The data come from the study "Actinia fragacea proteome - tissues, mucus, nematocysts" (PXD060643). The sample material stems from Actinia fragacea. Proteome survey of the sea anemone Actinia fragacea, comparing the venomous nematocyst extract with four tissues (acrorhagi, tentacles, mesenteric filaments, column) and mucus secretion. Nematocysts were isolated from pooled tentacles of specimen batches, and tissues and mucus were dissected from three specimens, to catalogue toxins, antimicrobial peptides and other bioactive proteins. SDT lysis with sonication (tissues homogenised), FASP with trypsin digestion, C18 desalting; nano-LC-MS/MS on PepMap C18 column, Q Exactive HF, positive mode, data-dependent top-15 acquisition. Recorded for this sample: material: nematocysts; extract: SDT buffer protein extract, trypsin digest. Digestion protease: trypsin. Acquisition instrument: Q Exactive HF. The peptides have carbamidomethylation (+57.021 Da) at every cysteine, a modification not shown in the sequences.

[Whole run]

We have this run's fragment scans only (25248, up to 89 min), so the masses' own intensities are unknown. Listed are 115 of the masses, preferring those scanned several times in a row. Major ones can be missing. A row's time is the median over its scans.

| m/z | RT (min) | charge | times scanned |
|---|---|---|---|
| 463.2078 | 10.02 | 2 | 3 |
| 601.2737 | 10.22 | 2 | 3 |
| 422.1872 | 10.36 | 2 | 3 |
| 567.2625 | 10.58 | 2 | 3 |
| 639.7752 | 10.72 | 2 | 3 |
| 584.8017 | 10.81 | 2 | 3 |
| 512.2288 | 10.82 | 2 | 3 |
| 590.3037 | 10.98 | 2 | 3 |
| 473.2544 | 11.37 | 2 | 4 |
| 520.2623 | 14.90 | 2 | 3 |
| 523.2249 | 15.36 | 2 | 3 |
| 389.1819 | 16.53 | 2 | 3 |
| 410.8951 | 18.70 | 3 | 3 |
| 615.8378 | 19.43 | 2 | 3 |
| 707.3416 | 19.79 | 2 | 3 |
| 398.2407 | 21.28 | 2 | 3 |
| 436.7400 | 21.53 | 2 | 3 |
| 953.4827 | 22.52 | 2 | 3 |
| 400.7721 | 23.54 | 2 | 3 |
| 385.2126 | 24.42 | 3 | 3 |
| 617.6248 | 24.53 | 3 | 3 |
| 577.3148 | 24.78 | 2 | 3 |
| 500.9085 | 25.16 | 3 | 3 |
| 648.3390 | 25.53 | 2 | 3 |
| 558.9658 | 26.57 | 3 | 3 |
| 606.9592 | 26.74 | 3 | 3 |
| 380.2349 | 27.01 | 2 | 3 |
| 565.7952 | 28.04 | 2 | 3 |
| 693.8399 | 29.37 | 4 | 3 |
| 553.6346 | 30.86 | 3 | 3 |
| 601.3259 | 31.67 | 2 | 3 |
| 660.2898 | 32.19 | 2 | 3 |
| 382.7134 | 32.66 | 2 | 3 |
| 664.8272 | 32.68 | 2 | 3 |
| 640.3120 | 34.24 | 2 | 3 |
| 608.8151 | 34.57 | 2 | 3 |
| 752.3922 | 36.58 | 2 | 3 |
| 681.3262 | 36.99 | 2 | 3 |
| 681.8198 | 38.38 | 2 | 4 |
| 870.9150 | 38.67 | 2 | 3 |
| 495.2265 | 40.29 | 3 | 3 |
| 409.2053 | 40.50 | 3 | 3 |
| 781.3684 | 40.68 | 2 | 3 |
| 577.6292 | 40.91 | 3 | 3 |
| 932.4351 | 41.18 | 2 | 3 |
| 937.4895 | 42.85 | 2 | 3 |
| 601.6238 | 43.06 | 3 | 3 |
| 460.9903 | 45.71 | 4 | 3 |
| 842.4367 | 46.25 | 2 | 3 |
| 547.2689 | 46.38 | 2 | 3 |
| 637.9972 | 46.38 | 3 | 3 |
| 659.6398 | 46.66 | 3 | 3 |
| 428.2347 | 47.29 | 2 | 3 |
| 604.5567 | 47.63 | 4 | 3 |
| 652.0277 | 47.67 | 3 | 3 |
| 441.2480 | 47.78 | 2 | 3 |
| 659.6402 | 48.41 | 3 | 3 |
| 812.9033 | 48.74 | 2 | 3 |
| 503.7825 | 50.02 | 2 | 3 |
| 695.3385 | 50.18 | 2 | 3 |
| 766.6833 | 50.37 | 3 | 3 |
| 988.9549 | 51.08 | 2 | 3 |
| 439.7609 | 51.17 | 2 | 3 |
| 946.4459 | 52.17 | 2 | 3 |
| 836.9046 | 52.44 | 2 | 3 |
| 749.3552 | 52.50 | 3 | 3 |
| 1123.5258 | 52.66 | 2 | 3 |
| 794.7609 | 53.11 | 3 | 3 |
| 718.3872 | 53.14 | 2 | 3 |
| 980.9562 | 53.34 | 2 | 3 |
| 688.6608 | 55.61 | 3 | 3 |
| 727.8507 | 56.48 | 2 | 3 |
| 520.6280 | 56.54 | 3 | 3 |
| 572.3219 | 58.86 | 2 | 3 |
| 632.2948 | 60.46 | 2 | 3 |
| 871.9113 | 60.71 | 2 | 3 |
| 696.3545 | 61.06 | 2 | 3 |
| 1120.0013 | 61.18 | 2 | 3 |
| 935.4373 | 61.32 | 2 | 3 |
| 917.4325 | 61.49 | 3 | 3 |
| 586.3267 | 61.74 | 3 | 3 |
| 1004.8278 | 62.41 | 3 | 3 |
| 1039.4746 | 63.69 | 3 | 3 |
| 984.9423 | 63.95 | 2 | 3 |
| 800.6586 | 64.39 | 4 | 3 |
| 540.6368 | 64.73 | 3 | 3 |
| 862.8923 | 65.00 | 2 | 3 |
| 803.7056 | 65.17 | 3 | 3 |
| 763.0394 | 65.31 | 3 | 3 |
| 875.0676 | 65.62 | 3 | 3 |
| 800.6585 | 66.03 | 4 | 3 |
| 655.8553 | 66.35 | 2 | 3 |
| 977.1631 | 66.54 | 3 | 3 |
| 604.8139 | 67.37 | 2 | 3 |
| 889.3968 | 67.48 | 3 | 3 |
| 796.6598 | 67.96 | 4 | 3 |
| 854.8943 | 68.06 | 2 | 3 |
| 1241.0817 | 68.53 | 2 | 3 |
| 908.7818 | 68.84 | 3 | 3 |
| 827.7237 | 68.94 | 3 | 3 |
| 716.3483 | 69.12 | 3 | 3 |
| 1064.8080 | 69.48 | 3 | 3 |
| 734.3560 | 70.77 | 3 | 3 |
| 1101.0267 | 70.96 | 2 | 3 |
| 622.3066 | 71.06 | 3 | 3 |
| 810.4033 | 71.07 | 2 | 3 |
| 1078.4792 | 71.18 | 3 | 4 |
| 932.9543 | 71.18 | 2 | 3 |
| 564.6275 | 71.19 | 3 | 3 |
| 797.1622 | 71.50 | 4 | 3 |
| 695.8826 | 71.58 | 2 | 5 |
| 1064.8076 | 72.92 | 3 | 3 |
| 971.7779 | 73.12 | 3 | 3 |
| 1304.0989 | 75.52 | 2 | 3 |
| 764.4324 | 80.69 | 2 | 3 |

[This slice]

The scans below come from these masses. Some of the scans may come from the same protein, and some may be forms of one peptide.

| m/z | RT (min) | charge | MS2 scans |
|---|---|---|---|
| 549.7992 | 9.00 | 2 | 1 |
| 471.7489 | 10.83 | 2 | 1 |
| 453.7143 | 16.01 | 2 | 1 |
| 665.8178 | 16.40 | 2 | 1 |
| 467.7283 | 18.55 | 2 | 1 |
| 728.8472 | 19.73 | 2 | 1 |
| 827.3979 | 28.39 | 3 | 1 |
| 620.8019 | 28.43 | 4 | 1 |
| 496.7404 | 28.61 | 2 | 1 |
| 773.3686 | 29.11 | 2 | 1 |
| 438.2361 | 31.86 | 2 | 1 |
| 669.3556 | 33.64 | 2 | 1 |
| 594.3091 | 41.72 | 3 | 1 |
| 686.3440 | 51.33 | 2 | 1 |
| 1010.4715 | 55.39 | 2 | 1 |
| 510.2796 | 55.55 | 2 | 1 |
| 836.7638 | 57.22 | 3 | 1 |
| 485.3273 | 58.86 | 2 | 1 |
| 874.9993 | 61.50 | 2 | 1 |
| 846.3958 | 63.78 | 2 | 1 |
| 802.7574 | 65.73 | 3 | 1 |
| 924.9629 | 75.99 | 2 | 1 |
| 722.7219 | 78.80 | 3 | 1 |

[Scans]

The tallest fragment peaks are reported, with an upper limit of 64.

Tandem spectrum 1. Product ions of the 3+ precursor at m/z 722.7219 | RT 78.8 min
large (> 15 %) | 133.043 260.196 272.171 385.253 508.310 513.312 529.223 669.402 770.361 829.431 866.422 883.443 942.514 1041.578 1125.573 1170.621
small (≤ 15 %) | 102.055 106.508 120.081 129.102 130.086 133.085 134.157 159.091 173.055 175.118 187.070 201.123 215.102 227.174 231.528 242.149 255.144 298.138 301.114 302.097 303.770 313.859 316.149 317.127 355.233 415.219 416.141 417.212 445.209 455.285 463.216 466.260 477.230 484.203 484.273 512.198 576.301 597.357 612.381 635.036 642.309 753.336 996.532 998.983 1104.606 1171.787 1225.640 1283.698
Match: DGENLLQLLEVLCGVQLPR
P(correct): 99%
Also possible: none found
Annotation: 102.055: immonium E, 133.043: immonium C(cam), 173.055: b2, 175.118: y1, 187.070: int GE, 227.174: int LL, 242.149: int LQ, 255.144: y2-17, 272.171: y2, 301.114: int GEN, 302.097: b3, 317.127: int CGV, 355.233: int LLQ, 385.253: y3, 415.219: y7(2+), 416.141: b4, 455.285: int LLEV, 484.273: int QLLE, 512.198: b5-17, 513.312: y4, 529.223: b5, 612.381: y5, 642.309: b6, 669.402: y6, 753.336: b7-17, 770.361: b7, 829.431: y7, 866.422: b8-17, 883.443: b8, 942.514: y8, 996.532: b9, 1041.578: y9, 1125.573: b10, 1170.621: y10, 1283.698: y11

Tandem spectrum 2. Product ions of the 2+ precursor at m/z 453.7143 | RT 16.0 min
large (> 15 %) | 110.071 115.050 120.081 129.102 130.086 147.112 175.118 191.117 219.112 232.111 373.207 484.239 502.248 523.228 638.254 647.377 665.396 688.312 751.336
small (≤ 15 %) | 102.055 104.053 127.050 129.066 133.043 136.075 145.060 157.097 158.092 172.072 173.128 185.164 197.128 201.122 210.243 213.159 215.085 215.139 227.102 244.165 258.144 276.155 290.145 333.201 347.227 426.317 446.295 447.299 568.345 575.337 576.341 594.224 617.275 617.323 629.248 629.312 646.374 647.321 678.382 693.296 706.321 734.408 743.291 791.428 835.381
Match: AFADEPEK
P(correct): 99%
Also possible: none found
Annotation: 102.055: immonium E, 120.081: immonium F, 129.102: y1-18, 130.086: y1-17, 147.112: y1, 191.117: a2, 219.112: b2, 227.102: int EP, 258.144: y2-18, 276.155: y2, 373.207: y3, 484.239: y4-18, 502.248: y4, 617.275: y5, 688.312: y6, 835.381: y7
Likely co-fragmented peptide: GGGSAEVSLK (2+), giving 115.050: b2, 172.072: b3, 347.227: y3, 446.295: y4, 575.337: y5, 646.374: y6

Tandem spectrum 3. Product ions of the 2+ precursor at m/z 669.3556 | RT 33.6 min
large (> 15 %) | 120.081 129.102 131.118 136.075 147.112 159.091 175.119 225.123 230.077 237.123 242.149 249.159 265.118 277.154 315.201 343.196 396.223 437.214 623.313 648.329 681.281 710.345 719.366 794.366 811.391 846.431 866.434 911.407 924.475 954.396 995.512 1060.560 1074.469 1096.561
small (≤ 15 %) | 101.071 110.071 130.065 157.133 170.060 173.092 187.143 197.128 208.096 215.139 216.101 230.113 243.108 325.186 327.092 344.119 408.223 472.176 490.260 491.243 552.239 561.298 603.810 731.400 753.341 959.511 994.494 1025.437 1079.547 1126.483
Match: LQTALTSSQNFK
P(correct): 99%
Also possible: none found
Annotation: 101.071: immonium Q, 120.081: immonium F, 129.102: y1-18, 147.112: y1, 225.123: b2-17, 242.149: b2, 277.154: y2-17, 315.201: a3, 325.186: b3-18, 343.196: b3, 396.223: b4-18, 408.223: y3, 603.810: y11-18(2+), 623.313: y5, 710.345: y6, 794.366: y7-17, 811.391: y7, 924.475: y8, 995.512: y9, 1096.561: y10
Likely co-fragmented peptide: DNNQFASASLDR (2+), giving 175.119: y1, 230.077: b2, 344.119: b3, 472.176: b4, 490.260: y4, 561.298: y5, 648.329: y6, 719.366: y7, 866.434: y8, 994.494: y9

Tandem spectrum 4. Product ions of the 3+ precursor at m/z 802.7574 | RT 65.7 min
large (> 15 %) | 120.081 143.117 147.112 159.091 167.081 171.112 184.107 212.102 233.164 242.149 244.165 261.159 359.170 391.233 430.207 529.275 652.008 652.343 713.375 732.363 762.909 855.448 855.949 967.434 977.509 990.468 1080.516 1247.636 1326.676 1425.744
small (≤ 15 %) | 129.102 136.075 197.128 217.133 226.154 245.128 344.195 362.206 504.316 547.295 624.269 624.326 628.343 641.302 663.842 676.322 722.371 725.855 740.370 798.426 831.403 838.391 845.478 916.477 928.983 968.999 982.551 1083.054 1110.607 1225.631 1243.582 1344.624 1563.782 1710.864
Match: GLAPNPFNAVVTDQHNQVIFPK
P(correct): 99%
Also possible: none found
Annotation: 120.081: immonium F, 129.102: y1-18, 143.117: a2, 147.112: y1, 171.112: b2, 184.107: int PN-28, 212.102: int PN, 217.133: int PF-28, 226.154: y2-18, 233.164: int IF-28, 242.149: b3, 244.165: y2, 245.128: int PF, 261.159: int IF, 359.170: int NPF, 391.233: y3, 430.207: int PFNA, 504.316: y4, 529.275: int PFNAV, 547.295: y9-17(2+), 628.343: int PFNAVV, 641.302: int PNPFNA, 663.842: y11(2+), 713.375: y12(2+), 722.371: y19(3+), 762.909: y13(2+), 798.426: y14(2+), 845.478: y7, 855.448: y15(2+), 855.949: y15(2+) isotope, 928.983: y16(2+), 968.999: y17-17(2+), 977.509: y17(2+), 982.551: y8, 1083.054: y19(2+), 1110.607: y9, 1225.631: y10, 1326.676: y11, 1425.744: y12

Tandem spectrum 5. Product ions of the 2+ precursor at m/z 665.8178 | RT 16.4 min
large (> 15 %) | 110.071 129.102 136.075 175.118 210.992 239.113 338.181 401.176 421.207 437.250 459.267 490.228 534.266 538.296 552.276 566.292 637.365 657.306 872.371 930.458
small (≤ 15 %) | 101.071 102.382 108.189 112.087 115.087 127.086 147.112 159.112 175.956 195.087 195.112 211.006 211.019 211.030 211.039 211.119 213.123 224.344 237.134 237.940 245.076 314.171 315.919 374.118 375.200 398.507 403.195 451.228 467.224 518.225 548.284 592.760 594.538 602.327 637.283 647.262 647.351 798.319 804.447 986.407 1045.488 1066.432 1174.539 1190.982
Match: REDIENDNIGR
P(correct): 99%
Also possible: none found
Annotation: 112.087: immonium R-17, 175.118: y1, 401.176: b3, 459.267: y4, 657.306: parent-17(2+), 872.371: b7, 930.458: y8, 986.407: b8, 1045.488: y9, 1174.539: y10

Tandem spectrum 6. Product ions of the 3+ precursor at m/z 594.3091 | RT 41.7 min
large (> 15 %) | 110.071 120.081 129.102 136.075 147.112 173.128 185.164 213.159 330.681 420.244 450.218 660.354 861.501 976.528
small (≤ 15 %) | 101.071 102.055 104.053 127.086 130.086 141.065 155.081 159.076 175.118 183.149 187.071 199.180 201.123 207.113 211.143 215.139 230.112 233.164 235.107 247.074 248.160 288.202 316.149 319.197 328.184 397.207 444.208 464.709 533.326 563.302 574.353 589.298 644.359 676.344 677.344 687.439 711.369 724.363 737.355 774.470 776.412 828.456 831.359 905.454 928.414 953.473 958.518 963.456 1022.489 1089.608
Match: GETQLHALDGVPLSSEK
P(correct): 90%
Also possible: none found
Annotation: 101.071: immonium Q, 102.055: immonium E, 110.071: immonium H, 129.102: y1-18, 130.086: y1-17, 147.112: y1, 159.076: a2, 187.071: b2, 330.681: y6(2+), 450.218: y4, 563.302: y5, 660.354: y6, 737.355: b7, 1022.489: b10

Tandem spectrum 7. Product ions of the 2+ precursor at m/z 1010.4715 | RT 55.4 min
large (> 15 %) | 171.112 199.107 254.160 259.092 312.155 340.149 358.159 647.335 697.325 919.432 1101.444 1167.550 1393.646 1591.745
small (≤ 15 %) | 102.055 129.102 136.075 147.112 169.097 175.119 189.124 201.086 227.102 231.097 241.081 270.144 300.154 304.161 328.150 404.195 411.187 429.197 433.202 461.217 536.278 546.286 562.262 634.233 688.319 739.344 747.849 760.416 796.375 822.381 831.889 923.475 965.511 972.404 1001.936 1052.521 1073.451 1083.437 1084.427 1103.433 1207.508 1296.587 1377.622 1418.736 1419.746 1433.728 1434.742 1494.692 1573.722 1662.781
Match: EEVAPTPEDEYITIEER
P(correct): 99%
Also possible: none found
Annotation: 102.055: a1, 136.075: immonium Y, 169.097: int AP, 171.112: int VA, 175.119: y1, 199.107: int PT, 227.102: int PE, 231.097: a2, 241.081: b2-18, 259.092: b2, 270.144: int APT, 300.154: int EVA, 304.161: y2, 328.150: int TPE, 340.149: b3-18, 358.159: b3, 411.187: b4-18, 429.197: b4, 433.202: y3, 546.286: y4, 634.233: int PEDEY, 647.335: y5, 688.319: y11-18(2+), 697.325: y11(2+), 747.849: y12(2+), 760.416: y6, 796.375: y13(2+), 831.889: y14(2+), 923.475: y7, 1052.521: y8, 1167.550: y9, 1296.587: y10, 1393.646: y11, 1494.692: y12, 1573.722: y13-18, 1591.745: y13, 1662.781: y14

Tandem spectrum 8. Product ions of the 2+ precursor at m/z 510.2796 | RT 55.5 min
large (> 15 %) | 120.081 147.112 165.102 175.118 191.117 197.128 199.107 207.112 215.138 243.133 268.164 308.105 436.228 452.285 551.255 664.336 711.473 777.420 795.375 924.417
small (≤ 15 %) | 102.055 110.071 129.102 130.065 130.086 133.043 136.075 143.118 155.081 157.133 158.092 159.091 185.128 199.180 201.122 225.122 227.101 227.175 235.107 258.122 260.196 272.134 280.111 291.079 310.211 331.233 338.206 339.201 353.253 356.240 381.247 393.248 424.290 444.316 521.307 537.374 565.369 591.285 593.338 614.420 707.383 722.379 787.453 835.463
Match: ELILDFNR
P(correct): 99%
Also possible: none found
Annotation: 102.055: a1, 120.081: immonium F, 158.092: y1-17, 175.118: y1, 215.138: a2, 225.122: b2-18, 243.133: b2, 272.134: y2-17, 338.206: b3-18, 436.228: y3, 551.255: y4, 664.336: y5, 777.420: y6

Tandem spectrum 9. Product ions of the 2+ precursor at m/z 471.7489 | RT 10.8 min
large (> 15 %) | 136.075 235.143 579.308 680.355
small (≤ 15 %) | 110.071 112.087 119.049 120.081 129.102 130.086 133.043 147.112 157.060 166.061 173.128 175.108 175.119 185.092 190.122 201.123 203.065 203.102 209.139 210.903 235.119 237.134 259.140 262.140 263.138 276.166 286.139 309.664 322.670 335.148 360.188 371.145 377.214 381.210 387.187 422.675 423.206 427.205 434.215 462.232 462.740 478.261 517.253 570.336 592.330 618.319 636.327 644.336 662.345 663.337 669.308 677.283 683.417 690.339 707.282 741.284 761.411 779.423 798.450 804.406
Match: YVTTTTTR
P(correct): 99%
Also possible: none found
Annotation: 112.087: immonium R-17, 136.075: immonium Y, 173.128: int VT-28, 175.108: int TT-28, 175.119: y1, 185.092: int TT-18, 201.123: int VT, 203.102: int TT, 235.143: a2, 259.140: y2-17, 263.138: b2, 276.166: y2, 360.188: y3-17, 377.214: y3, 381.210: y7-18(2+), 462.740: parent-18(2+), 478.261: y4, 579.308: y5, 662.345: y6-18, 680.355: y6, 761.411: y7-18, 779.423: y7

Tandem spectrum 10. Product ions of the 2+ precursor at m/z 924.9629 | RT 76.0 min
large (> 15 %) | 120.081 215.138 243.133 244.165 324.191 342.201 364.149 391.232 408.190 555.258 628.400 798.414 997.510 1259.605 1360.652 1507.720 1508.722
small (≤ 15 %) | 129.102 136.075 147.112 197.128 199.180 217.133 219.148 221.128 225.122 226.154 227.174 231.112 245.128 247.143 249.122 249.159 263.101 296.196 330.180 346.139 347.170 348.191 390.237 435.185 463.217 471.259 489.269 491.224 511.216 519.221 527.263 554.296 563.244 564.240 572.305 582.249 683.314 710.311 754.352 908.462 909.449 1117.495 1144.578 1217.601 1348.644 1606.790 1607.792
Match: EIVFTDFAQPFYFPK
P(correct): 99%
Also possible: none found
Annotation: 120.081: immonium F, 129.102: y1-18, 136.075: immonium Y, 147.112: y1, 215.138: a2, 217.133: int PF-28, 219.148: int VF-28, 221.128: int FT-28, 225.122: b2-18, 226.154: y2-18, 231.112: int FT-18, 243.133: b2, 244.165: y2, 245.128: int PF, 247.143: int VF, 249.122: int FT, 263.101: int DF, 324.191: b3-18, 330.180: int VFT-18, 342.201: b3, 346.139: int FTD-18, 347.170: int FAQ, 348.191: int VFT, 364.149: int FTD, 391.232: y3, 408.190: int PFY, 435.185: int TDFA, 463.217: int VFTD, 471.259: b4-18, 489.269: b4, 511.216: int FTDF, 554.296: y4, 555.258: int PFYF, 572.305: b5-18, 798.414: y6, 909.449: y7-17, 997.510: y8, 1144.578: y9, 1259.605: y10, 1360.652: y11, 1507.720: y12, 1508.722: y12 isotope, 1606.790: y13, 1607.792: y13 isotope

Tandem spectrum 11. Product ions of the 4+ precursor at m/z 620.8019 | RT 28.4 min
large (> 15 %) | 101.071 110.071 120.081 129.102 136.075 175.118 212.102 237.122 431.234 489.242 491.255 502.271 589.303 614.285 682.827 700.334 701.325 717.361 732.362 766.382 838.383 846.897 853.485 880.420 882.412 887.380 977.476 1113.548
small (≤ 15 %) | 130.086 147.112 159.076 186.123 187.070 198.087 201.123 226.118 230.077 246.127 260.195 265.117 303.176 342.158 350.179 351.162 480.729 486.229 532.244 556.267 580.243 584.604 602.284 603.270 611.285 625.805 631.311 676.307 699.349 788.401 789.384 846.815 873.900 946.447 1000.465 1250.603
Match: RAEEQSADILHNVNDAQSAQQR
P(correct): 99%
Also possible: none found
Annotation: 101.071: immonium Q, 110.071: immonium H, 159.076: int SA, 175.118: y1, 187.070: int AD, 230.077: int ND, 303.176: y2, 342.158: b6-18(2+), 350.179: y6-18(2+), 351.162: b6(2+), 431.234: y3, 486.229: b4, 502.271: y4, 589.303: y5, 614.285: b5, 625.805: b11(2+), 682.827: b12(2+), 699.349: y6-18, 700.334: y6-17, 701.325: b6, 717.361: y6, 732.362: b13(2+), 788.401: y7, 789.384: b14(2+), 838.383: b15-17(2+), 846.897: b15(2+), 873.900: b16-17(2+), 882.412: b16(2+), 887.380: b8, 946.447: b17(2+), 1000.465: b9, 1113.548: b10, 1250.603: b11

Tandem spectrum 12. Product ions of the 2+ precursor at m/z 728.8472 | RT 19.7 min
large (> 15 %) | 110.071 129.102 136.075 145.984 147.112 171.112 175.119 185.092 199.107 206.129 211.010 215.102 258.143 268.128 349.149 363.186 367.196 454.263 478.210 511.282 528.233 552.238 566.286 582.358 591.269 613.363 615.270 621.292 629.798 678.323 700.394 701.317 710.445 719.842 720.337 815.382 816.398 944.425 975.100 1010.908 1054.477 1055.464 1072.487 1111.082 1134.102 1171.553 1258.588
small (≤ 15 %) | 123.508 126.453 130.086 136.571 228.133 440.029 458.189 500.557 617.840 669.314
Match: TPSVQESLHDSEK
P(correct): 99%
Also possible: none found
Annotation: 110.071: immonium H, 129.102: y1-18, 130.086: y1-17, 147.112: y1, 171.112: a2, 185.092: int PS, 199.107: b2, 228.133: int VQ, 258.143: a3, 268.128: b3-18, 363.186: y3, 367.196: b4-18, 478.210: y4, 528.233: y9-17(2+), 591.269: b11(2+), 615.270: y5, 629.798: y11(2+), 669.314: y12-18(2+), 678.323: y12(2+), 719.842: parent-18(2+), 720.337: parent-17(2+), 815.382: y7, 944.425: y8, 1054.477: y9-18, 1055.464: y9-17, 1072.487: y9, 1171.553: y10, 1258.588: y11

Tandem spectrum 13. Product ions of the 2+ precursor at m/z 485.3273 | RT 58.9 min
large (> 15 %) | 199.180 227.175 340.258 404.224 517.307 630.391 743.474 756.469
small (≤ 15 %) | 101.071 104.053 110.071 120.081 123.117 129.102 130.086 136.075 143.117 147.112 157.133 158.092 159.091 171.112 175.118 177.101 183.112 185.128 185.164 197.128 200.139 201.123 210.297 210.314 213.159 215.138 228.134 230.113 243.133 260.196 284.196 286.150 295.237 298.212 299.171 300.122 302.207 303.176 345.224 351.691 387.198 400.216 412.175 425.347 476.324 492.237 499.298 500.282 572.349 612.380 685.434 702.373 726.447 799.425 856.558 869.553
Match: LLLLLTQR
P(correct): 99%
Also possible: none found
Annotation: 101.071: immonium Q, 158.092: y1-17, 175.118: y1, 197.128: int LT-18, 199.180: a2, 215.138: int LT, 227.175: b2, 230.113: int TQ, 286.150: y2-17, 303.176: y2, 340.258: b3, 387.198: y3-17, 404.224: y3, 476.324: parent-18(2+), 499.298: y4-18, 500.282: y4-17, 517.307: y4, 612.380: y5-18, 630.391: y5, 726.447: y6-17, 743.474: y6, 856.558: y7

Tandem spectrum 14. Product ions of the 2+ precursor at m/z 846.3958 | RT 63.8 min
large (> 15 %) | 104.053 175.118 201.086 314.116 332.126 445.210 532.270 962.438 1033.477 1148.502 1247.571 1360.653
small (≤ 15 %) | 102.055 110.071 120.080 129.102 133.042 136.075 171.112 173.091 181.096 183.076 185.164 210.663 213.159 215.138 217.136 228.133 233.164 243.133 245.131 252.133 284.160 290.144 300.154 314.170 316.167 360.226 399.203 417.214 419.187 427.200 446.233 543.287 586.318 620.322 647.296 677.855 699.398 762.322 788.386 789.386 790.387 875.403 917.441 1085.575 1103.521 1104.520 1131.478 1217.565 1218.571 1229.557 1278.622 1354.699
Match: EAMLVDASLDDIEDR
P(correct): 99%
Also possible: none found
Annotation: 102.055: a1, 104.053: immonium M, 173.091: a2, 175.118: y1, 183.076: b2-18, 185.164: int LV-28, 201.086: b2, 213.159: int LV, 215.138: int IE-28, 217.136: int ML-28, 243.133: int IE, 245.131: int ML, 290.144: y2, 314.116: b3-18, 316.167: int AML, 332.126: b3, 417.214: a4, 419.187: y3, 427.200: b4-18, 445.210: b4, 532.270: y4, 647.296: y5, 762.322: y6, 875.403: y7, 962.438: y8, 1033.477: y9, 1131.478: y10-17, 1148.502: y10, 1229.557: y11-18, 1247.571: y11, 1360.653: y12

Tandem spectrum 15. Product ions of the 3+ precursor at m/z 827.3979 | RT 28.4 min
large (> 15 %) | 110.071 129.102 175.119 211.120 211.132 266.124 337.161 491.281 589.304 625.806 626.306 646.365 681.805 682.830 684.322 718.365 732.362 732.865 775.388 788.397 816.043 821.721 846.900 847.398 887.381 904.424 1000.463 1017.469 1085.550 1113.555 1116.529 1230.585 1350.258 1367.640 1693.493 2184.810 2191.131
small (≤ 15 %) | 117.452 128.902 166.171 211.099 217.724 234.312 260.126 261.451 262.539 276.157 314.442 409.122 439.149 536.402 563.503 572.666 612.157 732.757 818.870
Same neutral mass as scan 11, at another charge and at about the same time. Recurring here: scan 11's b10, b11(2+), b12(2+), b13(2+), b15(2+), y1, y5 and y7.
Match: RAEEQSADILHNVNDAQSAQQR
P(correct): 90%
Also possible: none found
Annotation: 110.071: immonium H, 175.119: y1, 211.120: b2-17, 589.304: y5, 625.806: b11(2+), 682.830: b12(2+), 684.322: y12(2+), 732.362: b13(2+), 732.865: b13(2+) isotope, 788.397: y7, 821.721: parent-17(3+), 846.900: b15(2+), 887.381: b8, 1000.463: b9, 1017.469: y9, 1085.550: a10, 1113.555: b10, 1116.529: y10, 1230.585: y11, 1367.640: y12

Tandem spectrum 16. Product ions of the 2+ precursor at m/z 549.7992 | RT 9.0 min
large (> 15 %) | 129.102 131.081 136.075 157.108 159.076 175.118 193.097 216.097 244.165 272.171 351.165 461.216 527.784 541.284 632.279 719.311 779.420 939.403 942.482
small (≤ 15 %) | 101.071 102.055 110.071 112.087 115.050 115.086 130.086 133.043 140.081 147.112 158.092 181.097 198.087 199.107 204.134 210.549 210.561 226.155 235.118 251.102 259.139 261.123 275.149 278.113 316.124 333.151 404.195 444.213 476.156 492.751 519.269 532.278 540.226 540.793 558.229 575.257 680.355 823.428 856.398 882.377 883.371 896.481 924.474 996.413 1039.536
Against scan 9, this peptide measures about 156.10 Da heavier. Recurring here: that scan's y1, y6 and y7.
Match: RYVTTTTTR
P(correct): 99%
Also possible: none found
Annotation: 112.087: immonium R-17, 136.075: immonium Y, 157.108: y1-18, 158.092: y1-17, 175.118: y1, 259.139: y2-17, 540.793: parent-18(2+), 541.284: parent-17(2+), 680.355: y6, 779.420: y7, 823.428: b7, 896.481: a8, 924.474: b8, 942.482: y8

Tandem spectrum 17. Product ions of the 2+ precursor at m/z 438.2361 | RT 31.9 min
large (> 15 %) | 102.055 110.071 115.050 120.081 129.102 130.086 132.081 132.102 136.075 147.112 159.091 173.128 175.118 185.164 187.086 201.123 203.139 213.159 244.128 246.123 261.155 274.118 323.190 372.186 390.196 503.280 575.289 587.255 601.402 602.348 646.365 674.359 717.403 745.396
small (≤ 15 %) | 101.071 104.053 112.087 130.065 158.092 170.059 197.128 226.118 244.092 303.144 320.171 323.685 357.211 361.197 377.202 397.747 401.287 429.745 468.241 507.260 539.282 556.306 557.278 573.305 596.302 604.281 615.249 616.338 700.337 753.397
Match: SWVLENK
P(correct): 90%
Also possible: none found
Annotation: 102.055: immonium E, 129.102: y1-18, 130.086: y1-17, 147.112: y1, 159.091: immonium W, 244.128: y2-17, 246.123: a2, 261.155: y2, 274.118: b2, 372.186: y3-18, 390.196: y3, 503.280: y4, 602.348: y5

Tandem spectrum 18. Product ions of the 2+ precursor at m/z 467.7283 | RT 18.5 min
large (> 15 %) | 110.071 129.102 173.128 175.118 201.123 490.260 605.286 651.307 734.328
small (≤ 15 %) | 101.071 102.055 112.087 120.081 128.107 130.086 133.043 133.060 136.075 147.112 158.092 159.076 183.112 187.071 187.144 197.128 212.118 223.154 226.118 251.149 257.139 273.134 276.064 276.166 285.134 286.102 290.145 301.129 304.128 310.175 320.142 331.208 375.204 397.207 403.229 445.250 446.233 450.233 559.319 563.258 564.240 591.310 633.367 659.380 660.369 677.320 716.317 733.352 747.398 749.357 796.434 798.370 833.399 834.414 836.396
Match: TVEDSLDR
P(correct): 99%
Also possible: none found
Annotation: 102.055: immonium E, 112.087: immonium R-17, 158.092: y1-17, 173.128: a2, 175.118: y1, 183.112: b2-18, 201.123: b2, 290.145: y2, 403.229: y3, 490.260: y4, 605.286: y5, 716.317: y6-18, 734.328: y6, 833.399: y7

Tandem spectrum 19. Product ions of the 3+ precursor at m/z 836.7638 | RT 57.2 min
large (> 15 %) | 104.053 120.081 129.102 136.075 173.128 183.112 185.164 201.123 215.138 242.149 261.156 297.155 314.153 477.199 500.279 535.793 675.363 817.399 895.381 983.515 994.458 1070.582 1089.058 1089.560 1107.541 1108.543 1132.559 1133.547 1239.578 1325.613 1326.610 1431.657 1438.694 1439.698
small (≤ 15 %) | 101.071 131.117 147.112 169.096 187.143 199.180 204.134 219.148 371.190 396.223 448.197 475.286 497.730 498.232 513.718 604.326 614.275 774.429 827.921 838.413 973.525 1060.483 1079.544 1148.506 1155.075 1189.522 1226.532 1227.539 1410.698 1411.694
Match: VTMPDGRPENEVIPAQVAETLNK
P(correct): 99%
Also possible: none found
Annotation: 101.071: immonium Q, 104.053: immonium M, 129.102: y1-18, 147.112: y1, 173.128: a2, 183.112: b2-18, 201.123: b2, 261.156: y2, 297.155: int PAQ, 314.153: b3-18, 396.223: int PAQV, 475.286: y4, 535.793: y10(2+), 604.326: y5, 675.363: y6, 774.429: y7, 973.525: y9, 1070.582: y10, 1089.058: y20(2+), 1226.532: b11, 1227.539: b11 isotope, 1325.613: b12, 1326.610: b12 isotope, 1410.698: a13, 1411.694: a13 isotope, 1438.694: b13, 1439.698: b13 isotope

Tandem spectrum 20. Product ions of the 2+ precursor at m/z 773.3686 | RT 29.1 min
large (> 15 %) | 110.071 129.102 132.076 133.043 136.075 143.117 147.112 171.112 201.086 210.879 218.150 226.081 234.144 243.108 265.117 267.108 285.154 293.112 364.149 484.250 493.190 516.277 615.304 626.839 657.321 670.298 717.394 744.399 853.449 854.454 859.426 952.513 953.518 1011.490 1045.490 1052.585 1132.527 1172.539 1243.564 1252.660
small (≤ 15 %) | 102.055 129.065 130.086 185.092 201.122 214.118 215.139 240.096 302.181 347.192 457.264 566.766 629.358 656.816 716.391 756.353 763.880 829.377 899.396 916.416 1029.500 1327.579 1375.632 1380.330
Match: AVNQSGEDFLHEAK as its M+1 isotope
P(correct): 99%
Also possible: none found
Annotation: 102.055: immonium E, 110.071: immonium H, 129.102: y1-18, 130.086: y1-17, 143.117: a2, 147.112: y1, 171.112: b2, 201.122: y2-17, 218.150: y2, 285.154: b3, 347.192: y3, 484.250: y4, 566.766: y10(2+), 744.399: y6, 859.426: y7, 1045.490: y9, 1132.527: y10, 1243.564: y11-17, 1327.579: b12

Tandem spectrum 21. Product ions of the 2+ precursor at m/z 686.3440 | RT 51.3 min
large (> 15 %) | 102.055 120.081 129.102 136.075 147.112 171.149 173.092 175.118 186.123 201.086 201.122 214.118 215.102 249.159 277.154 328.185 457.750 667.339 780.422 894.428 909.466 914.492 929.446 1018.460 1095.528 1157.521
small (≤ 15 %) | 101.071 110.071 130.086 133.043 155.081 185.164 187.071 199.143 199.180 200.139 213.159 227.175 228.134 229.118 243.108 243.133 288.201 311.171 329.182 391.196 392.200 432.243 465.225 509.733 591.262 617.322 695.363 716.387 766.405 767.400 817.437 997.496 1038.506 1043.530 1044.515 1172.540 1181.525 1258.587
Match: LYGEELSYEIR
P(correct): 99%
Also possible: none found
Annotation: 102.055: immonium E, 136.075: immonium Y, 175.118: y1, 249.159: a2, 277.154: b2, 288.201: y2, 667.339: y5, 780.422: y6, 909.466: y7, 1038.506: y8, 1095.528: y9, 1258.587: y10

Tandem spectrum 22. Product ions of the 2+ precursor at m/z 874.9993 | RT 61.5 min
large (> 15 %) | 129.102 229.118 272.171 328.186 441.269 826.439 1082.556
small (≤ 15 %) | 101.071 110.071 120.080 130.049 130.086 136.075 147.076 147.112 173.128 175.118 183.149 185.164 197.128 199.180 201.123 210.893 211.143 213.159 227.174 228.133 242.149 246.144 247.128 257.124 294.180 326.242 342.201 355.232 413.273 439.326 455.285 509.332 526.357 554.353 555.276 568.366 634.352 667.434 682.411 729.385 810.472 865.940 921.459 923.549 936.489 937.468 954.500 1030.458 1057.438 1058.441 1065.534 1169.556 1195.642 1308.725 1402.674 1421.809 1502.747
Match: VEVILIQQPGLTADPR
P(correct): 99%
Also possible: none found
Annotation: 101.071: immonium Q, 175.118: y1, 185.164: int VI-28, 199.180: int IL-28, 201.123: a2, 213.159: int VI, 227.174: int IL, 229.118: b2, 242.149: int IQ, 257.124: int QQ, 272.171: y2, 326.242: int VIL, 328.186: b3, 342.201: int EVI, 355.232: int LIQ, 413.273: a4, 439.326: int VILI, 441.269: b4, 455.285: int EVIL, 526.357: a5, 554.353: b5, 555.276: int PGLTAD, 667.434: b6, 729.385: y7, 826.439: y8, 923.549: b8, 936.489: y9-18, 937.468: y9-17, 954.500: y9, 1065.534: y10-17, 1082.556: y10, 1195.642: y11, 1308.725: y12, 1421.809: y13

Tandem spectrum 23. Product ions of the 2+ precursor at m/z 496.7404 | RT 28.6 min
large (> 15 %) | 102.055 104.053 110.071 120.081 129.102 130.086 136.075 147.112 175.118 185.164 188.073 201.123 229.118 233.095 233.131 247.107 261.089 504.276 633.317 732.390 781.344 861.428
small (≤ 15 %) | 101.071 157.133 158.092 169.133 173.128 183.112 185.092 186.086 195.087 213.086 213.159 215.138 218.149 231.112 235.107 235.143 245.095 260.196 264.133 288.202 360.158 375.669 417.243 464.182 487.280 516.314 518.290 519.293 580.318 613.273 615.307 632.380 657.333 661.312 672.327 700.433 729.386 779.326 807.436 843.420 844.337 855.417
Match: EMVEM[+15.9949]PLK
P(correct): 55%
Also possible: none found
Annotation: 102.055: a1, 104.053: immonium M, 129.102: y1-18, 130.086: y1-17, 147.112: y1, 233.095: a2, 260.196: y2, 261.089: b2, 360.158: b3, 732.390: y6

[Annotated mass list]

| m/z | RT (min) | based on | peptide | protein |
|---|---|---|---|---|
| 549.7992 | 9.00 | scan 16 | RYVTTTTTR | Nesprin-1-like (A0A6P8J3K3) |
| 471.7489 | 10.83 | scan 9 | YVTTTTTR | Nesprin-1-like (A0A6P8J3K3) |
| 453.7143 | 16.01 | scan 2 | AFADEPEK | Nesprin-1-like (A0A6P8J3K3) |
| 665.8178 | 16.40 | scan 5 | REDIENDNIGR | Nesprin-1-like (A0A6P8J3K3) |
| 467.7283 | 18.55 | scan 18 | TVEDSLDR | Nesprin-1-like (A0A6P8J3K3) |
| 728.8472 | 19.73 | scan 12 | TPSVQESLHDSEK | Nesprin-1-like (A0A6P8J3K3) |
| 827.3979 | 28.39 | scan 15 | RAEEQSADILHNVNDAQSAQQR | Nesprin-1-like (A0A6P8J3K3) |
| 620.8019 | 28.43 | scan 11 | RAEEQSADILHNVNDAQSAQQR | Nesprin-1-like (A0A6P8J3K3) |
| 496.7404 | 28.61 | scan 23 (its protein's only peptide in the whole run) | EMVEM[+15.9949]PLK (uncertain) | non-chaperonin molecular chaperone ATPase (A0A6P8HDS6), if the peptide is right (rests on one peptide) |
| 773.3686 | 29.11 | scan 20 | AVNQSGEDFLHEAK as its M+1 isotope | Nesprin-1-like (A0A6P8J3K3) |
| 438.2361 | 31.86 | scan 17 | SWVLENK | Nesprin-1-like (A0A6P8J3K3) |
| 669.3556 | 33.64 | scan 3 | LQTALTSSQNFK | Nesprin-1-like (A0A6P8J3K3) |
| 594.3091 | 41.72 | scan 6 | GETQLHALDGVPLSSEK | Nesprin-1-like (A0A6P8J3K3) |
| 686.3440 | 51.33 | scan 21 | LYGEELSYEIR | Nesprin-1-like (A0A6P8J3K3) |
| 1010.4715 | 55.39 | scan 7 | EEVAPTPEDEYITIEER | Nesprin-1-like (A0A6P8J3K3) |
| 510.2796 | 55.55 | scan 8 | ELILDFNR | Nesprin-1-like (A0A6P8J3K3) |
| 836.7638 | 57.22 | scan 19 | VTMPDGRPENEVIPAQVAETLNK | Nesprin-1-like (A0A6P8J3K3) |
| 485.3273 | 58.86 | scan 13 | LLLLLTQR | Nesprin-1-like (A0A6P8J3K3) |
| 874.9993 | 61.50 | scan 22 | VEVILIQQPGLTADPR | Nesprin-1-like (A0A6P8J3K3) |
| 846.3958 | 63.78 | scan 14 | EAMLVDASLDDIEDR | Nesprin-1-like (A0A6P8J3K3) |
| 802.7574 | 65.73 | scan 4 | GLAPNPFNAVVTDQHNQVIFPK | Uncharacterized protein LOC116307667 (A0A6P8J2L5) |
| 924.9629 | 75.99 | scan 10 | EIVFTDFAQPFYFPK | Uncharacterized protein LOC116307667 (A0A6P8J2L5) |
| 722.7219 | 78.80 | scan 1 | DGENLLQLLEVLCGVQLPR | Nesprin-1-like (A0A6P8J3K3) |

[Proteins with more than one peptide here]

- Scans 1, 2, 3, 5, 6, 7, 8, 9, 11, 12, 13, 14, 15, 16, 17, 18, 19, 20, 21 and 22: 19 peptides of Nesprin-1-like (LOC116308019, A0A6P8J3K3, Actinia tenebrosa). These scans cover residues 67-85, 264-276, 315-322, 405-419, 757-767, 1198-1213, 1567-1588, 1608-1621, 1650-1656, 1667-1674, 1785-1796, 2918-2926, 3161-3177, 3962-3969, 4116-4138, 4188-4195, 4299-4315 and 4383-4393 of its 13081 residues.
- Scans 4 and 10: 2 peptides of Uncharacterized protein LOC116307667 (LOC116307667, A0A6P8J2L5, Actinia tenebrosa). These scans cover residues 93-114 and 138-152 of its 186 residues.